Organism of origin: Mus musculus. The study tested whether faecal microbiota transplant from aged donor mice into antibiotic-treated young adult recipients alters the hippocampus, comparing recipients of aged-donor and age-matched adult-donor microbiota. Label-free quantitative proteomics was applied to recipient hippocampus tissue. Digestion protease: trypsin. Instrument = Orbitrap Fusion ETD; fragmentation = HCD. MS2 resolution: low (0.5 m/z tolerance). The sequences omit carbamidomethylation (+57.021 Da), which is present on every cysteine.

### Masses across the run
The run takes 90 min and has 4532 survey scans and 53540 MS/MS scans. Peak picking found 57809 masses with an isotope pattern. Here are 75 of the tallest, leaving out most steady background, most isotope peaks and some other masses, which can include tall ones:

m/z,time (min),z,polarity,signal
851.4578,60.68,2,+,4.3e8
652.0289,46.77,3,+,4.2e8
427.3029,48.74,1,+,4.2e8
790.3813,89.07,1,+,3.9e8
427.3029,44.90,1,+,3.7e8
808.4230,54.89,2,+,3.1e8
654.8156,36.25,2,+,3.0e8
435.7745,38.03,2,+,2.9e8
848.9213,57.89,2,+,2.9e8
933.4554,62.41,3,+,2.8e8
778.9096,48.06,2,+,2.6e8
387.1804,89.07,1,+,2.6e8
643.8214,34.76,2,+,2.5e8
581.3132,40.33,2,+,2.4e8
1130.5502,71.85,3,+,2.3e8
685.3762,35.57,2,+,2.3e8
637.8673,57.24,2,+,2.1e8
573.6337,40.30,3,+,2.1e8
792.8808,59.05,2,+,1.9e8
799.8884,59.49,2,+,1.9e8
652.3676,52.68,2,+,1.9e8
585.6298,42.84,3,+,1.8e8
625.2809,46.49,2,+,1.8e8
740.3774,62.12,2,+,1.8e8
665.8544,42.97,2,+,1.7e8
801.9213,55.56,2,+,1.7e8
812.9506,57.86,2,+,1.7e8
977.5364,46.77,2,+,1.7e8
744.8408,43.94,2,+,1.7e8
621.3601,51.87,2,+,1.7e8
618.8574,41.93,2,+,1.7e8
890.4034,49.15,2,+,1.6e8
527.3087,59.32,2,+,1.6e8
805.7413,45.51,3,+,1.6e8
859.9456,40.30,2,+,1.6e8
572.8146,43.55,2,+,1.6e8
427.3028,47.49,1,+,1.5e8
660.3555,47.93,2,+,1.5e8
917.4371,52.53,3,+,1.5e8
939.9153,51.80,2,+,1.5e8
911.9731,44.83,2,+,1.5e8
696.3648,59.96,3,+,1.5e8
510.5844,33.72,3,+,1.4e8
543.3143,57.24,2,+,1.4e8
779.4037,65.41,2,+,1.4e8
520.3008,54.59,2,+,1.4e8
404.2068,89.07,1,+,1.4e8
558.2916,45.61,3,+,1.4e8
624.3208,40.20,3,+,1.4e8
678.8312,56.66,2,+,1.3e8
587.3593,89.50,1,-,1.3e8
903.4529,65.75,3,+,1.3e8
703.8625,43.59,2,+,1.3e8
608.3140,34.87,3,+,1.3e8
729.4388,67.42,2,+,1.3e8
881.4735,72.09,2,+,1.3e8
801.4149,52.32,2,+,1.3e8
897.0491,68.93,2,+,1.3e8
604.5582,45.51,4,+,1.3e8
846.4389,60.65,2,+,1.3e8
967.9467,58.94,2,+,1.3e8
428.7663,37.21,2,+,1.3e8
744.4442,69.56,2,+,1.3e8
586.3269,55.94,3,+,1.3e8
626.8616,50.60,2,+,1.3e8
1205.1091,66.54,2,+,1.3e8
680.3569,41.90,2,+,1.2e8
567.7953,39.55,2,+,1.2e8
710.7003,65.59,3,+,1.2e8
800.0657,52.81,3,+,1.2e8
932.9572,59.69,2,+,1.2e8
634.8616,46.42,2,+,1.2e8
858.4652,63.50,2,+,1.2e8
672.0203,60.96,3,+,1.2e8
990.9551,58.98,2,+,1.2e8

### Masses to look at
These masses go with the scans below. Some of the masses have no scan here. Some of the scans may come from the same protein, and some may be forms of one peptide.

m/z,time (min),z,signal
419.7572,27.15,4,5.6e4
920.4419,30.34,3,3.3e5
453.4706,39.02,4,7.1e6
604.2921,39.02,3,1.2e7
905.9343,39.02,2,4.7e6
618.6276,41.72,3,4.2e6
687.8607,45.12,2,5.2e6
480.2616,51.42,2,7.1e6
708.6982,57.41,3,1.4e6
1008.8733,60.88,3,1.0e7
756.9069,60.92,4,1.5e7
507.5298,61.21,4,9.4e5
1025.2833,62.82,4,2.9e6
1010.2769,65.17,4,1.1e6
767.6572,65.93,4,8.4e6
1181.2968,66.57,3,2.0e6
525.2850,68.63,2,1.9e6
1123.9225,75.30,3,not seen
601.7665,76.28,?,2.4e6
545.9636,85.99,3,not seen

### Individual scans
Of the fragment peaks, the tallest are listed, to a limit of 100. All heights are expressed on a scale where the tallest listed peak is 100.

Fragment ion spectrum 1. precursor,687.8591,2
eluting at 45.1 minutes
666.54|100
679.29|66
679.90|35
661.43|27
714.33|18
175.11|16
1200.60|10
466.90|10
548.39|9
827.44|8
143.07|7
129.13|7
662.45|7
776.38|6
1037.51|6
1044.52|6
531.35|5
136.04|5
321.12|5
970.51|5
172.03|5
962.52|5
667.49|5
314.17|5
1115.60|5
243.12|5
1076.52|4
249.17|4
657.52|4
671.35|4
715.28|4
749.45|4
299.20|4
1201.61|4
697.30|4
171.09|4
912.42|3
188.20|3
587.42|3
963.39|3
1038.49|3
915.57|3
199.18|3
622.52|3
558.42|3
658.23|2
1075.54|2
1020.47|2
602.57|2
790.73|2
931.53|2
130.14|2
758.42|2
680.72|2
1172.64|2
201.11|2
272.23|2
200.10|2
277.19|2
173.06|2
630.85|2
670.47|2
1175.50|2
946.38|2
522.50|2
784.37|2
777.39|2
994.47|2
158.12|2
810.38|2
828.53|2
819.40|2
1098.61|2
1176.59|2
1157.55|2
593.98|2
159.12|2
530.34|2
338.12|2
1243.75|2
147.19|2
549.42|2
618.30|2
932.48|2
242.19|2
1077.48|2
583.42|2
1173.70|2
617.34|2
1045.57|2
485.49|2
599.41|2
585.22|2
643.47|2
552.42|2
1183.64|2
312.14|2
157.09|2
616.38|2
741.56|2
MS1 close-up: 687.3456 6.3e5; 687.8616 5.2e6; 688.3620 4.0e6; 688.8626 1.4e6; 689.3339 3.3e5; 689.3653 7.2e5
Possible identities:
1) [Carbamyl]-AGAAERDLPLYR: high
From: Gamma-enolase (Eno2, P17183)
Fragment matches:
  136.04 immonium Y
  172.03 b2+
  175.11 y1+
  243.12 b3+
  314.17 b4+
  321.12 y2-NH3+
  466.90 y7++
  548.39 y4+
  549.42 y4+ iso1
  630.85 y11++
  661.43 y5+
  662.45 y5+ iso1
  679.29 prec-H2O++
  697.30 b7-NH3+
  714.33 b7+
  715.28 b7+ iso1
  758.42 y6-H2O+
  776.38 y6+
  777.39 y6+ iso1
  827.44 b8+
  828.53 b8+ iso1
  915.57 y7-NH3+
  1020.47 b10-NH3+
  1037.51 b10+
  1038.49 b10+ iso1
  1044.52 y8-NH3+
  1045.57 y8-NH3+ iso1
  1115.60 y9-NH3+
  1172.64 a11+
  1200.60 b11+
  1201.61 b11+ iso1

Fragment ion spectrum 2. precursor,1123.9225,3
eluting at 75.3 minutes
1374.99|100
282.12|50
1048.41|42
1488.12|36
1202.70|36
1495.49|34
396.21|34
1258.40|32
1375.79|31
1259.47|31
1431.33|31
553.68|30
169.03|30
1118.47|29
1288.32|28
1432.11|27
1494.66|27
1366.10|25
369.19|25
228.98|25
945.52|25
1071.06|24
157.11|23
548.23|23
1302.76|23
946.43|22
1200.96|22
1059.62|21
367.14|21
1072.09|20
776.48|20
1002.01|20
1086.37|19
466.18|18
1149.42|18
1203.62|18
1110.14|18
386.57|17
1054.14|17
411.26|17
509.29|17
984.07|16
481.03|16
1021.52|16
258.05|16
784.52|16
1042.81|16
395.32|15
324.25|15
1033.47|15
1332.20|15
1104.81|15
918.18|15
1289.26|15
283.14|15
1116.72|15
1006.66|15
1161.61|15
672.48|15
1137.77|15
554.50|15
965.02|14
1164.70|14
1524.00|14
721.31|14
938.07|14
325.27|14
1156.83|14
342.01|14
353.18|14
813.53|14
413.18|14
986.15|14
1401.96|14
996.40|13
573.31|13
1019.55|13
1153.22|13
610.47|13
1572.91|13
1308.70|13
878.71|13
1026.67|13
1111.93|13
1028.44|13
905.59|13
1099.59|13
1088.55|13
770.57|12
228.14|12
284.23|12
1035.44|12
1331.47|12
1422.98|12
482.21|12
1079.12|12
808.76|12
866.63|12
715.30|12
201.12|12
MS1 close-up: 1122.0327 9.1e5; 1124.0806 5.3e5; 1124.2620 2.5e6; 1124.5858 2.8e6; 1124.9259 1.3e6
Possible identities:
1) [Carbamyl]-IAPALISSGISVVEQEKLDNLMLELDGTENK: high
From: Gamma-enolase (Eno2, P17183)
Fragment matches:
  157.11 b1+
  228.14 b2+
  396.21 b4+
  509.29 b5+
  548.23 y5+
  776.48 y7+
  905.59 y8+
  1048.41 y29+++
  1149.42 y10+
  1202.70 y21++
  1331.47 y24++
  1374.99 y25++
  1431.33 y26++
  1488.12 y27++

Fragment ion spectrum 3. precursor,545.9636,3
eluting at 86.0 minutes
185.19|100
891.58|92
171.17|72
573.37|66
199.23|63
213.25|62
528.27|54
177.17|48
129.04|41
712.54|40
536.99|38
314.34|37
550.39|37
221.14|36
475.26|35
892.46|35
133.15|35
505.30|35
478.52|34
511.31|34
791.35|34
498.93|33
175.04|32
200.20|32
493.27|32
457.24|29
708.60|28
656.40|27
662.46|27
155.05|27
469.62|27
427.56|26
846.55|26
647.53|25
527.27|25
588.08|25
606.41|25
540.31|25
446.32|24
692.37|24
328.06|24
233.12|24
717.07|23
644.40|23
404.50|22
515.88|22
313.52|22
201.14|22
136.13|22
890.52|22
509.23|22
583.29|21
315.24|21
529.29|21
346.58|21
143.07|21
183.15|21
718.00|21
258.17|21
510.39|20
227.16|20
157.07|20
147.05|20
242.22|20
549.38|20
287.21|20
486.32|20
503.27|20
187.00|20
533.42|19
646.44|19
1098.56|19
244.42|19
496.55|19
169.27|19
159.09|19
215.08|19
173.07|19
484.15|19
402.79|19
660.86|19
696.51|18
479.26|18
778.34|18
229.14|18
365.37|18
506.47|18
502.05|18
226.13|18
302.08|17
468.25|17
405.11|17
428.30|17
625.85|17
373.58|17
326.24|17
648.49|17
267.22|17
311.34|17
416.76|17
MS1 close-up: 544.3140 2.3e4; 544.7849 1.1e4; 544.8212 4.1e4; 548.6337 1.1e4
Possible identities:
1) QEDISATIIQKAYR: high
From: Sodium channel protein type 10 subunit alpha (Scn10a, Q6QIY3)
Fragment matches:
  136.13 immonium Y
  157.07 y1-H2O+
  175.04 y1+
  258.17 b2+
  446.32 y7++
  468.25 b4-H2O+
  486.32 b4+ or b9++
  550.39 b10++
  573.37 b5+
  644.40 b6+
  778.34 y6+
  891.58 y7+
  892.46 y7+ iso1

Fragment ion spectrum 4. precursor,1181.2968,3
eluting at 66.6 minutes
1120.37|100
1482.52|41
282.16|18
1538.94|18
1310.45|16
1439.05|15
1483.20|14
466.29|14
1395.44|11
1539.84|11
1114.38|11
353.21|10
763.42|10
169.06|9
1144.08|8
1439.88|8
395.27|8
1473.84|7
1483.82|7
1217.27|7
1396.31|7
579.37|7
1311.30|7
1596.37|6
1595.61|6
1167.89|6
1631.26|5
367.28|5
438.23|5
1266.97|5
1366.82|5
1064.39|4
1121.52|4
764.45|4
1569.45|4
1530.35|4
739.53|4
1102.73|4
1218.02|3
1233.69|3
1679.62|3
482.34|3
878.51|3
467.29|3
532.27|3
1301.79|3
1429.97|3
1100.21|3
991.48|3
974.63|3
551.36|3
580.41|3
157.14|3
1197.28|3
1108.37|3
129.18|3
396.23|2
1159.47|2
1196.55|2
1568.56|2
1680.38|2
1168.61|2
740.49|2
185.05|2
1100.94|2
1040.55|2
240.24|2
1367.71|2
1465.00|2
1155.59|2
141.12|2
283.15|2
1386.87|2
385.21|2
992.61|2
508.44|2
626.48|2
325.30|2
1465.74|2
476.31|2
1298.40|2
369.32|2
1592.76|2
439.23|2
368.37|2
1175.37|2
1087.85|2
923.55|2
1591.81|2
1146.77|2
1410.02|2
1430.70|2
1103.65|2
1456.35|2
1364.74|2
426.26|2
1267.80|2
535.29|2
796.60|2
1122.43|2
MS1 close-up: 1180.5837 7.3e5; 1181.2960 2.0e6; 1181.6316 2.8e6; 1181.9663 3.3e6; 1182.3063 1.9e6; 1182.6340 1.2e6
Possible identities:
1) IAPALISSGISVVEQEKLDNLMLELDGTENKSK: very high
From: Gamma-enolase (Eno2, P17183)
Fragment matches:
  129.18 y1-H2O+
  157.14 a2+
  185.05 b2+
  282.16 b3+
  353.21 b4+
  466.29 b5+
  467.29 b5+ iso1
  476.31 y4+
  551.36 a6+
  579.37 b6+
  580.41 b6+ iso1
  739.53 y13++
  763.42 y7+
  764.45 y7+ iso1
  878.51 y8+
  923.55 b10+
  974.63 y17++
  991.48 y9+
  1120.37 y10+ or y31+++
  1144.08 y32+++
  1217.27 y21++
  1233.69 y11+
  1310.45 y23++
  1366.82 y24++
  1395.44 y25++
  1439.05 y26++
  1465.74 b15+
  1482.52 y27++
  1538.94 y28++
  1591.81 y14+
  1592.76 y14+ iso1

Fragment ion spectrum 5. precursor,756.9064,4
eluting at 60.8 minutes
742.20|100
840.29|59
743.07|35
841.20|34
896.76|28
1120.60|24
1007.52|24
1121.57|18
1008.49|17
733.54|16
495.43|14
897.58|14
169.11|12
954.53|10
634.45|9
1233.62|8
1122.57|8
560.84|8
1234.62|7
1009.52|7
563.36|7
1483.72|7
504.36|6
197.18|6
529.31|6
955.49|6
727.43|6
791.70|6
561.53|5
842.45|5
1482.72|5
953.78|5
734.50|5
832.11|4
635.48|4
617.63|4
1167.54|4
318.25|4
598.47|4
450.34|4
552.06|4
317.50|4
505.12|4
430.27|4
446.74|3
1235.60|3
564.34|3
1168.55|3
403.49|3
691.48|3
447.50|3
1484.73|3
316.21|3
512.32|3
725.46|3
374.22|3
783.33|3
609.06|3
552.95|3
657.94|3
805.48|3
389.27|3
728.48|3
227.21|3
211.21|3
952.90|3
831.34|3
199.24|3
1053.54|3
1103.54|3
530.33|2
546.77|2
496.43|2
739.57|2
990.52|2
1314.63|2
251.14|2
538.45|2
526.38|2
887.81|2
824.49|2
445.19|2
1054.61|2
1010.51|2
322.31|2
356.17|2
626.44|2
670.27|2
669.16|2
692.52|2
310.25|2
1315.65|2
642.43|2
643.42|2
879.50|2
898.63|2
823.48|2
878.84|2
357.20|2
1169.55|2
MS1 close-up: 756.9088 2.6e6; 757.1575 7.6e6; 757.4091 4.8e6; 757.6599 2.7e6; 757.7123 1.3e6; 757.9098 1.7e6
Possible identities:
1) HIAQLAGNSDLILPVPAFNVINGGSHAGNK: very high
From: Gamma-enolase (Eno2, P17183)
Fragment matches:
  251.14 b2+
  318.25 y3+
  389.27 y4+
  446.74 b9++
  450.34 b4+
  504.36 b10++
  526.38 y5+
  560.84 b11++
  563.36 b5+
  564.34 b5+ iso1
  634.45 b6+
  635.48 b6+ iso1
  691.48 b7+
  692.52 b7+ iso1
  727.43 y8+
  728.48 y8+ iso1
  742.20 y15++
  805.48 b8+
  840.29 y17++
  896.76 y18++
  954.53 y10+
  955.49 y10+ iso1
  990.52 b10-NH3+
  1007.52 b10+
  1008.49 b10+ iso1
  1053.54 y11+
  1054.61 y11+ iso1
  1103.54 b11-NH3+
  1120.60 b11+
  1121.57 b11+ iso1
  1233.62 b12+
  1234.62 b12+ iso1
  1314.63 y13+
  1315.65 y13+ iso1
  1482.72 y15+

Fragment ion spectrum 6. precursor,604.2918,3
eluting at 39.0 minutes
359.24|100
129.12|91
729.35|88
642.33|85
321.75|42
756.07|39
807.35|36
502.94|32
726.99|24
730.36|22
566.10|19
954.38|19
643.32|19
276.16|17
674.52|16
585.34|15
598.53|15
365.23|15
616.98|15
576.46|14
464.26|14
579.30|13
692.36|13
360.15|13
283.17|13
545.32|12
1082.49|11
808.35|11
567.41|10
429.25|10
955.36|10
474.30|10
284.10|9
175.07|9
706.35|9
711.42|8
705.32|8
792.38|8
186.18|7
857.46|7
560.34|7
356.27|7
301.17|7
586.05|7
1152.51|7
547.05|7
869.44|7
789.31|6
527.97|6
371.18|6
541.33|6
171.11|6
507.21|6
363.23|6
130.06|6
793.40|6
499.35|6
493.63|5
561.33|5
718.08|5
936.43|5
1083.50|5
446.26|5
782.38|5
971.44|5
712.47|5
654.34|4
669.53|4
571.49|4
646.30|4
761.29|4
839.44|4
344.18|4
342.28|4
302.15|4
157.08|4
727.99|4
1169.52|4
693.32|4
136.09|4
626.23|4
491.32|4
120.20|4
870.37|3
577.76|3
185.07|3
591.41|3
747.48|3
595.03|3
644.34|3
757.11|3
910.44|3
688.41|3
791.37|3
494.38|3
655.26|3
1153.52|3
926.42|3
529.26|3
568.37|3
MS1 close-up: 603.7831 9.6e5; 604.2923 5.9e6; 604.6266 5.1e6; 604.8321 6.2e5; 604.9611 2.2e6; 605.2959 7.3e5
Possible identities:
1) DGKYDLDFKSPADPSR: very high
From: Gamma-enolase (Eno2, P17183)
Fragment matches:
  120.20 immonium F
  136.09 immonium Y
  175.07 y1+
  283.17 b3-H2O+
  301.17 b3+
  321.75 y6++
  359.24 y3+
  360.15 y3+ iso1
  365.23 y7++
  429.25 y8++
  446.26 b4-H2O+
  464.26 b4+
  474.30 y4+
  502.94 y9++
  545.32 y5+
  566.10 y15+++
  576.46 b10-H2O++
  579.30 b5+
  585.34 b10++
  598.53 prec-H2O+++
  616.98 y11++
  642.33 y6+
  643.32 y6+ iso1
  669.53 b12++
  674.52 y12++
  692.36 b6+
  693.32 b6+ iso1
  711.42 y7-H2O+
  712.47 y7-H2O+ iso1
  726.99 b13++
  729.35 y7+
  730.36 y7+ iso1
  756.07 y13++
  807.35 b7+
  808.35 b7+ iso1
  857.46 y8+
  936.43 b8-H2O+
  954.38 b8+
  955.36 b8+ iso1
  1082.49 b9+
  1083.50 b9+ iso1
  1169.52 b10+

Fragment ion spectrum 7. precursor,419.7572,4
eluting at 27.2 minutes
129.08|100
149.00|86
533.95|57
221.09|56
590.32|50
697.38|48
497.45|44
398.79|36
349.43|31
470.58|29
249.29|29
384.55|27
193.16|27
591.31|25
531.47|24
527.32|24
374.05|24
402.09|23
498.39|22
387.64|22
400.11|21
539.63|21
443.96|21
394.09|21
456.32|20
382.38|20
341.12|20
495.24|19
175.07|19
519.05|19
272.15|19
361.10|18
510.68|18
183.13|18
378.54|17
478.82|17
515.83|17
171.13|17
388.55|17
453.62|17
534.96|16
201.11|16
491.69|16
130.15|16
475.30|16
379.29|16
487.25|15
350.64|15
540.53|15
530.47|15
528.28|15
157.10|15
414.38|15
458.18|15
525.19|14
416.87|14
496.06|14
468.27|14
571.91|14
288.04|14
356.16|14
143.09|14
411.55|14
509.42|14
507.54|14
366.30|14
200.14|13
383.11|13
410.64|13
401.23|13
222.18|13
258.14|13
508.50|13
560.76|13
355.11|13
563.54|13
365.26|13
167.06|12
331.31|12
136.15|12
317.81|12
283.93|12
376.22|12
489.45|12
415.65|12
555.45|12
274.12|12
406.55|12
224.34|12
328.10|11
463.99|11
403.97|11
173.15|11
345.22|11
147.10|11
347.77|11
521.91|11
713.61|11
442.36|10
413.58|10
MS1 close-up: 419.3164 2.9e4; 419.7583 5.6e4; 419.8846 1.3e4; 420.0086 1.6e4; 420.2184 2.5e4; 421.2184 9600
Possible identities: unassigned

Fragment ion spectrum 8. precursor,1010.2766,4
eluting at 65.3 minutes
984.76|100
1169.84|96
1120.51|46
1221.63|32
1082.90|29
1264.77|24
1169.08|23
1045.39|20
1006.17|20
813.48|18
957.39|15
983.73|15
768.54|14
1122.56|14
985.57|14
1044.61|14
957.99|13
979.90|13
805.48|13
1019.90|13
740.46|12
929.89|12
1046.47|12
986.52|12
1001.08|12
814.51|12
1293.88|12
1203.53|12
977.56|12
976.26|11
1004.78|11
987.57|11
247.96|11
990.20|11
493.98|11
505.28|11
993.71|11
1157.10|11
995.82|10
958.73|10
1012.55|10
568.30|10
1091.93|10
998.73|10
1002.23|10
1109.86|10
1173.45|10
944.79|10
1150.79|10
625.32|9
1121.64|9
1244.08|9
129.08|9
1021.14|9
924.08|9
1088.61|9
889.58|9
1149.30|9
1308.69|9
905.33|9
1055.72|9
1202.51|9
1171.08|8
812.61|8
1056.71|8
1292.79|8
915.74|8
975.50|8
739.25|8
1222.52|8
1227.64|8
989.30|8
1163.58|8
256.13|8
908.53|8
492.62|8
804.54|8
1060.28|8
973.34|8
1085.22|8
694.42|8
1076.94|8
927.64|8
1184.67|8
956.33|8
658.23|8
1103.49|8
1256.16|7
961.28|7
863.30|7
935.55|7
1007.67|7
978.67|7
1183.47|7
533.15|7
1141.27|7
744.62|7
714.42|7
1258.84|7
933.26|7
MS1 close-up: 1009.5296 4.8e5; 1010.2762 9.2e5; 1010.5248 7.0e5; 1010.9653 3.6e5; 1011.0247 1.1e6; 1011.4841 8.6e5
Possible identities:
1) CSEGVFLLTTTPRPVIVEPLEQLDDEDGLPEKLAQK selected as M+1: low
From: Splicing factor, proline- and glutamine-rich (Sfpq, Q8VIJ6), if the peptide is right
Fragment matches:
  247.96 b2+
  533.15 b5+
  813.48 y7+
  814.51 y7+ iso1
  908.53 y8-H2O+
  983.73 y9+
  1007.67 b9+
  1019.90 y18++
  1169.84 b21++
  1227.64 y11+

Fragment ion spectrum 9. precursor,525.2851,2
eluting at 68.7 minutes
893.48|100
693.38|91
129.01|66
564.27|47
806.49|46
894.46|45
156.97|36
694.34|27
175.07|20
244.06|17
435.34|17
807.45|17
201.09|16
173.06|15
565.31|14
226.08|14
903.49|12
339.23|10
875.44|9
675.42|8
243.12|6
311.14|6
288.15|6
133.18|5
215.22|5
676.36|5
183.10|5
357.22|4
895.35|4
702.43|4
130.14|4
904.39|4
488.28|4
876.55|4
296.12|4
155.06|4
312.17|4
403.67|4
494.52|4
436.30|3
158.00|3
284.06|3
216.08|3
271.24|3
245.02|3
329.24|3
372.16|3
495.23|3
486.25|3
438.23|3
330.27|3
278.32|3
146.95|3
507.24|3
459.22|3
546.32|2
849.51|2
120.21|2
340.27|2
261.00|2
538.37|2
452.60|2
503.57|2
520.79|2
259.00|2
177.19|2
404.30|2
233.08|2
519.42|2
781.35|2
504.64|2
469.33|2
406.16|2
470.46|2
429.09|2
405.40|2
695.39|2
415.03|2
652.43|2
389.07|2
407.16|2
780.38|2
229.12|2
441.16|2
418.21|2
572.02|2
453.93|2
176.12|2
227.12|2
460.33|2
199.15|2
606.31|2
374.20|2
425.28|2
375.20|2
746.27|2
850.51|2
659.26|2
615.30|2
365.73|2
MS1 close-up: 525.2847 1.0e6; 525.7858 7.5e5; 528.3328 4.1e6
Possible identities:
1) [Carbamyl]-LSLEEFIR: high
From: Neuron-specific calcium-binding protein hippocalcin (Hpca, P84075) (or a close relative)
Fragment matches:
  129.01 a1+
  156.97 b1+
  175.07 y1+
  226.08 b2-H2O+
  244.06 b2+
  271.24 y2-NH3+
  288.15 y2+
  329.24 a3+
  339.23 b3-H2O+
  357.22 b3+
  435.34 y3+
  436.30 y3+ iso1
  486.25 b4+
  546.32 y4-H2O+
  564.27 y4+
  565.31 y4+ iso1
  693.38 y5+
  694.34 y5+ iso1
  806.49 y6+
  807.45 y6+ iso1
  875.44 b7+
  876.55 b7+ iso1
  893.48 y7+
  894.46 y7+ iso1

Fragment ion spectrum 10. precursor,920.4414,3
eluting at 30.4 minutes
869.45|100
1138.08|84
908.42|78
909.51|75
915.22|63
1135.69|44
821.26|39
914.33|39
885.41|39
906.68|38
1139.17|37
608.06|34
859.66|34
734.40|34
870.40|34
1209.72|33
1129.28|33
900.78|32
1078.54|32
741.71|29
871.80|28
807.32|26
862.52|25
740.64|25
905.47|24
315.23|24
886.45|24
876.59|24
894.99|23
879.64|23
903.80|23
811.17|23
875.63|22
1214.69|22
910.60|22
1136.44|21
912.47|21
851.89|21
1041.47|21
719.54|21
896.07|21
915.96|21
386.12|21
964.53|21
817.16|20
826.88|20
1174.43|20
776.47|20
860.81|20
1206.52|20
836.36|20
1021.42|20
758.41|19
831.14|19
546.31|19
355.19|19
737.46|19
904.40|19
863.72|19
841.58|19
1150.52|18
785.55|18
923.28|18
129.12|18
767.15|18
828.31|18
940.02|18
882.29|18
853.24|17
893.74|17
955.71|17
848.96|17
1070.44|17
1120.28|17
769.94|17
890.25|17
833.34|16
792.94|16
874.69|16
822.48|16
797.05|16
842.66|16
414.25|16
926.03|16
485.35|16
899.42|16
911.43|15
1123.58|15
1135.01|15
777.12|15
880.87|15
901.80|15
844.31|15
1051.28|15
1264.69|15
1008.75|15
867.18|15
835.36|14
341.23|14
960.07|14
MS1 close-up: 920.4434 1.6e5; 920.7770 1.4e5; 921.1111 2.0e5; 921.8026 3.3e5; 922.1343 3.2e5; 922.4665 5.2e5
Possible identities:
1) VNEAAPEKPQEDSGTAGGISSTSASVNR: high
From: E3 ubiquitin-protein ligase UBR4 (Ubr4, A2AN08)
Fragment matches:
  414.25 b4+
  546.31 y5+
  734.40 y7+
  821.26 y8+
  841.58 b17++
  908.42 y9+
  912.47 y19++
  1021.42 y10+
  1078.54 y11+
  1135.69 y12+
  1138.08 y23++
  1206.52 y13+

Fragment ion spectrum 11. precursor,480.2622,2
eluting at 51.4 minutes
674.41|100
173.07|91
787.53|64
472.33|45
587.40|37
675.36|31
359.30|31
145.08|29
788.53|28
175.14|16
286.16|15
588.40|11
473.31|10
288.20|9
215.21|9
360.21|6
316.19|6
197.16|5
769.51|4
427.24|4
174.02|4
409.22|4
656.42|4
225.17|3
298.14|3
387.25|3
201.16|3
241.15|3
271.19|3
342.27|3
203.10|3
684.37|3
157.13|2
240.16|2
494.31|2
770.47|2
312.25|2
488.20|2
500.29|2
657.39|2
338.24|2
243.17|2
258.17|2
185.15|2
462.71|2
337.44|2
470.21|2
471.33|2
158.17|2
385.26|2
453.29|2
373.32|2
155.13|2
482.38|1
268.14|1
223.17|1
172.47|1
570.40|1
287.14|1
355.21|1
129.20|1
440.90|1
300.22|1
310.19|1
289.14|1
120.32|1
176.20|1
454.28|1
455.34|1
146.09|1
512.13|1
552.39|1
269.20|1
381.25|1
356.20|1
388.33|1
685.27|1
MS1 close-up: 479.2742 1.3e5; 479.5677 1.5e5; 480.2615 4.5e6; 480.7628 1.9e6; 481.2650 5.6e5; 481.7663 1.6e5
Possible identities:
1) TSPSLTPTR: low
2) RESQQRR: low
From: Caskin-2 (Caskin2, Q8VHK1), if the peptide is right
Fragment matches, taking the likeliest candidate:
  157.13 y1-H2O+
  175.14 y1+
  286.16 b3+
  587.40 y5+
  588.40 y5+ iso1
  674.41 y6+
  675.36 y6+ iso1
  684.37 b7+
  685.27 b7+ iso1

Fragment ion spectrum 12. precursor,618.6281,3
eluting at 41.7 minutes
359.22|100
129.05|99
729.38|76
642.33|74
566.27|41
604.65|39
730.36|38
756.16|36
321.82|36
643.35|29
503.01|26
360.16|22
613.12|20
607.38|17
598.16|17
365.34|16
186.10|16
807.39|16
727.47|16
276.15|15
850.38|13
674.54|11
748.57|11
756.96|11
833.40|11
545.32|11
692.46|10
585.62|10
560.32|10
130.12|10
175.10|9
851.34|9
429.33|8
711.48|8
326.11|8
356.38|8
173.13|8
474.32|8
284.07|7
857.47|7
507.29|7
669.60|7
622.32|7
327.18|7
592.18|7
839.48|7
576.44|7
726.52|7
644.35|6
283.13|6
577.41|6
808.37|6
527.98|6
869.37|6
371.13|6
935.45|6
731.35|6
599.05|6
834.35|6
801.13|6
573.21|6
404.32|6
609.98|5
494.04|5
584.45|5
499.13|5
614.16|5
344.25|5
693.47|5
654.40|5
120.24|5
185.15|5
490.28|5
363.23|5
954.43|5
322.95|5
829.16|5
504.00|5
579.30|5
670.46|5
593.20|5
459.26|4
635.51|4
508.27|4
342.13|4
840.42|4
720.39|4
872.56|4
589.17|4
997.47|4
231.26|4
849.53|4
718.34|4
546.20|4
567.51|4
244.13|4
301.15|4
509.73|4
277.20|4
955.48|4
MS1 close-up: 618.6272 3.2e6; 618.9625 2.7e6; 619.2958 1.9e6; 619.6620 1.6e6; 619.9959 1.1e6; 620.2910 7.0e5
Against scan 6, the neutral mass is about 43.01 Da heavier. The peaks in common include that scan's y7+, y7++, y8+, y8++, y9++, y12++, y13++ and y15+++. Moved by the same mass: that scan's b3+ to 344.25, b4+ to 507.29, b5+ to 622.32, b7+ to 850.38, b8+ to 997.47.
Possible identities:
1) [Carbamyl]-DGKYDLDFKSPADPSR: low
2) DGK[Carbamyl]YDLDFKSPADPSR: very low
From: Gamma-enolase (Eno2, P17183), if the peptide is right
Fragment matches, taking the likeliest candidate:
  120.24 immonium F
  175.10 y1+
  321.82 y6++
  326.11 b3-H2O+
  344.25 b3+
  359.22 y3+
  360.16 y3+ iso1
  365.34 y7++
  429.33 y8++
  474.32 y4+
  503.01 y9++
  507.29 b4+
  545.32 y5+
  546.20 y5+ iso1
  560.32 y10++
  566.27 y15+++
  622.32 b5+
  642.33 y6+
  643.35 y6+ iso1
  674.54 y12++
  711.48 y7-H2O+
  729.38 y7+
  730.36 y7+ iso1
  748.57 b13++
  756.16 y13++
  833.40 b7-NH3+
  834.35 b7-NH3+ iso1
  850.38 b7+
  851.34 b7+ iso1
  857.47 y8+
  997.47 b8+

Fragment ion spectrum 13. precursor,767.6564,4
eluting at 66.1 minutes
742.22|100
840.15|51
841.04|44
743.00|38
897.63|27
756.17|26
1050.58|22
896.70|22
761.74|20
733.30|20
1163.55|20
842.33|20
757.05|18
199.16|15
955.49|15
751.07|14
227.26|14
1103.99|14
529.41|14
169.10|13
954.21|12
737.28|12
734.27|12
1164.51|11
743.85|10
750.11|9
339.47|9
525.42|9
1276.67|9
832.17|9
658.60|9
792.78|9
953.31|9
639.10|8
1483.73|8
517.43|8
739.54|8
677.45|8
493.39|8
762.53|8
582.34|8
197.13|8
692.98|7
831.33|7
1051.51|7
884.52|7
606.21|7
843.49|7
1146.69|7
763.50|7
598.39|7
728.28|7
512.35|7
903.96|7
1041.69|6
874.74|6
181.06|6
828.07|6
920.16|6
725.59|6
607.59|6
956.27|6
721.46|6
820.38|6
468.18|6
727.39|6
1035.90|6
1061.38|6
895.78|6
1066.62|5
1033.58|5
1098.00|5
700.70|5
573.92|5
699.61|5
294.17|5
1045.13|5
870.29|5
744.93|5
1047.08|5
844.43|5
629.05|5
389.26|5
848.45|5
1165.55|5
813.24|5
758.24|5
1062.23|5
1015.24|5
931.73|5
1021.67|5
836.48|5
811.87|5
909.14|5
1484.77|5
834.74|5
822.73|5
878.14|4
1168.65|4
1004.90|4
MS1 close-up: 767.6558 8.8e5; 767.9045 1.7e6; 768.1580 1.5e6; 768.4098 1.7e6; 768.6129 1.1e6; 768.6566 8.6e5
Compared with scan 5, the neutral mass is about 43.00 Da heavier. Shared peaks include scan 5's y4+, y8+, y10+, y15++, y17++ and y18++. Shifted by that mass: scan 5's b2+ to 294.17, b5+ to 606.21, b6+ to 677.45, b8+ to 848.45, b10+ to 1050.58.
Possible identities:
1) [Carbamyl]-HIAQLAGNSDLILPVPAFNVINGGSHAGNK: moderate
From: Gamma-enolase (Eno2, P17183), if the peptide is right
Fragment matches:
  181.06 b1+
  294.17 b2+
  339.47 b6++
  389.26 y4+
  606.21 b5+
  639.10 b12++
  677.45 b6+
  727.39 y8+
  733.30 y15-NH3++ or y15-H2O++
  742.22 y15++
  840.15 y17++
  842.33 b16++
  848.45 b8+
  896.70 y18++
  953.31 y19++
  954.21 y10+
  1050.58 b10+
  1051.51 b10+ iso1
  1163.55 b11+
  1164.51 b11+ iso1
  1276.67 b12+

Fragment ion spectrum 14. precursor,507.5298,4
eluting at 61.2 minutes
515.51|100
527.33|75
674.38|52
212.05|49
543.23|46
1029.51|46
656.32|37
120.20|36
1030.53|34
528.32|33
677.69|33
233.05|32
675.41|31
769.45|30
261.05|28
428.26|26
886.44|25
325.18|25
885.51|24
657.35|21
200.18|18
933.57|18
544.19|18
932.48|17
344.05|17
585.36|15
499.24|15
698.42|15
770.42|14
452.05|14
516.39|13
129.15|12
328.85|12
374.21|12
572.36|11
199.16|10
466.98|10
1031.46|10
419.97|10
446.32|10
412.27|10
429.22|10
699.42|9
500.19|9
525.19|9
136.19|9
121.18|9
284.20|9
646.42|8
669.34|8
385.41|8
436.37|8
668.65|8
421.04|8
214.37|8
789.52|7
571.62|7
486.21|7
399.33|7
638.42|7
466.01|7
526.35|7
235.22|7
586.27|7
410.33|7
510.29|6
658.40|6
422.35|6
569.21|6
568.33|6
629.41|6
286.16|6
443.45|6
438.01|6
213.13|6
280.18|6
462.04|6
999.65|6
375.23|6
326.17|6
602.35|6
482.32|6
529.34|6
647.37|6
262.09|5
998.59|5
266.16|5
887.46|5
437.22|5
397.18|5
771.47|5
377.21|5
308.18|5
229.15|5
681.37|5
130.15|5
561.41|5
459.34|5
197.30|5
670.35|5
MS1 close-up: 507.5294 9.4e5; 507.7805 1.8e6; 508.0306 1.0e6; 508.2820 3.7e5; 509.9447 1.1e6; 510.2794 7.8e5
Possible identities:
1) KLGLDFPNLPYLIDGSHK: very high
From: Glutathione S-transferase Mu 1 (Gstm1, P10649) (or a close relative)
Fragment matches:
  120.20 immonium F
  129.15 y1-H2O+
  136.19 immonium Y
  266.16 y2-H2O+
  284.20 y2+
  328.85 y6++ or b6-H2O++
  344.05 y9+++
  385.41 y7++
  412.27 b4+
  428.26 y4+
  429.22 y4+ iso1
  452.05 y12+++
  466.98 y8++
  510.29 b5-NH3+
  515.51 y9++
  527.33 b5+
  528.32 b5+ iso1
  543.23 y5+
  544.19 y5+ iso1
  638.42 y6-H2O+
  646.42 a6+
  656.32 y6+
  674.38 b6+
  677.69 y12++
  769.45 y7+
  770.42 y7+ iso1
  885.51 b8+
  932.48 y8+
  998.59 b9+
  1029.51 y9+
  1030.53 y9+ iso1

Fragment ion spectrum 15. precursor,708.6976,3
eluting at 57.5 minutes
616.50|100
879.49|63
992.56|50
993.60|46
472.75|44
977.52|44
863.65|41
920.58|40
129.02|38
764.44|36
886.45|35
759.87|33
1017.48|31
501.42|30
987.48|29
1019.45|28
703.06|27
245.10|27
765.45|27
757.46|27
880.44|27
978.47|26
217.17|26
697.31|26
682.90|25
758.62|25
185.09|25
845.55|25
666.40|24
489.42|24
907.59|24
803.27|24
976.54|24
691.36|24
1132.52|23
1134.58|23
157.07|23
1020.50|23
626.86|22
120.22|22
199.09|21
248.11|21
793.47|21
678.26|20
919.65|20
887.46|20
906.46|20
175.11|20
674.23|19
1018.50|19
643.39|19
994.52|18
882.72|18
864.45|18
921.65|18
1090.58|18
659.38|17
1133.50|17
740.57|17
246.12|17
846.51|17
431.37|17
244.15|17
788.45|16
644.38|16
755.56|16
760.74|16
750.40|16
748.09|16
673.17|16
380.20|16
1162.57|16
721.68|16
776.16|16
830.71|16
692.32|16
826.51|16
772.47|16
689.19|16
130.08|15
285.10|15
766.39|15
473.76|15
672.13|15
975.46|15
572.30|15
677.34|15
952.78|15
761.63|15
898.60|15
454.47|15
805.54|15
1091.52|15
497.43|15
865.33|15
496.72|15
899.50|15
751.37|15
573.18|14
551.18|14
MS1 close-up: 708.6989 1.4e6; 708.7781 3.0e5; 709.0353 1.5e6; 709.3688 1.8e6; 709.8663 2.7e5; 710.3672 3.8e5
Possible identities:
1) [Carbamyl]-GFLKDCPTGILNVDEFKK: high
From: Neuron-specific calcium-binding protein hippocalcin (Hpca, P84075)
Fragment matches:
  120.22 immonium F
  248.11 b2+
  501.42 b9-H2O++
  666.40 y5+
  764.44 b6+
  765.45 y6+
  766.39 y6+ iso1
  879.49 y7+
  880.44 y7+ iso1
  882.72 y15++
  992.56 y8+
  1019.45 b9+
  1020.50 b9+ iso1
  1132.52 b10+
  1133.50 b10+ iso1

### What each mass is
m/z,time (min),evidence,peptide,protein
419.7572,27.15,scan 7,unknown,-
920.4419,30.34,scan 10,VNEAAPEKPQEDSGTAGGISSTSASVNR,Ubr4
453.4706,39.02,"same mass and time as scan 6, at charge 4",DGKYDLDFKSPADPSR,Eno2
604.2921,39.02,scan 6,DGKYDLDFKSPADPSR,Eno2
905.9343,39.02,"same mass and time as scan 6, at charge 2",DGKYDLDFKSPADPSR,Eno2
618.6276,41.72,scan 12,[Carbamyl]-DGKYDLDFKSPADPSR (uncertain),"Eno2, if the peptide is right"
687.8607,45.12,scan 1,[Carbamyl]-AGAAERDLPLYR,Eno2
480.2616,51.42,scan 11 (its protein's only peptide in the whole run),TSPSLTPTR (uncertain),"Caskin2, if the peptide is right (rests on one peptide)"
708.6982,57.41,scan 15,[Carbamyl]-GFLKDCPTGILNVDEFKK,Hpca
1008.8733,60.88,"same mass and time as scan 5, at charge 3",HIAQLAGNSDLILPVPAFNVINGGSHAGNK,Eno2
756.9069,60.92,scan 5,HIAQLAGNSDLILPVPAFNVINGGSHAGNK,Eno2
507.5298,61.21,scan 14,KLGLDFPNLPYLIDGSHK,Gstm1 (or a close relative)
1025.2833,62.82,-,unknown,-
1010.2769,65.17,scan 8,CSEGVFLLTTTPRPVIVEPLEQLDDEDGLPEKLAQK selected as M+1 (uncertain),"Sfpq, if the peptide is right"
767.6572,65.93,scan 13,[Carbamyl]-HIAQLAGNSDLILPVPAFNVINGGSHAGNK (uncertain),"Eno2, if the peptide is right"
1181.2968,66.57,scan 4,IAPALISSGISVVEQEKLDNLMLELDGTENKSK,Eno2
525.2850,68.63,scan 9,[Carbamyl]-LSLEEFIR,Hpca (or a close relative)
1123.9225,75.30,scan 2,[Carbamyl]-IAPALISSGISVVEQEKLDNLMLELDGTENK,Eno2
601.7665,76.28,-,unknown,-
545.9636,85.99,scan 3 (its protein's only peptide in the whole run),QEDISATIIQKAYR,Scn10a (rests on one peptide)

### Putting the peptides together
- Scans 1, 2, 4, 5 and 6: 5 peptides of Gamma-enolase (Eno2, P17183). These scans cover residues 73-105, 121-162 and 254-269 of its 434 residues. Scans 12 and 13 may belong here too.
- Scans 9 and 15: 2 peptides of Neuron-specific calcium-binding protein hippocalcin (Hpca, P84075). These scans cover residues 33-50 and 164-171 of its 193 residues. 1 of the peptides could also come from a close relative.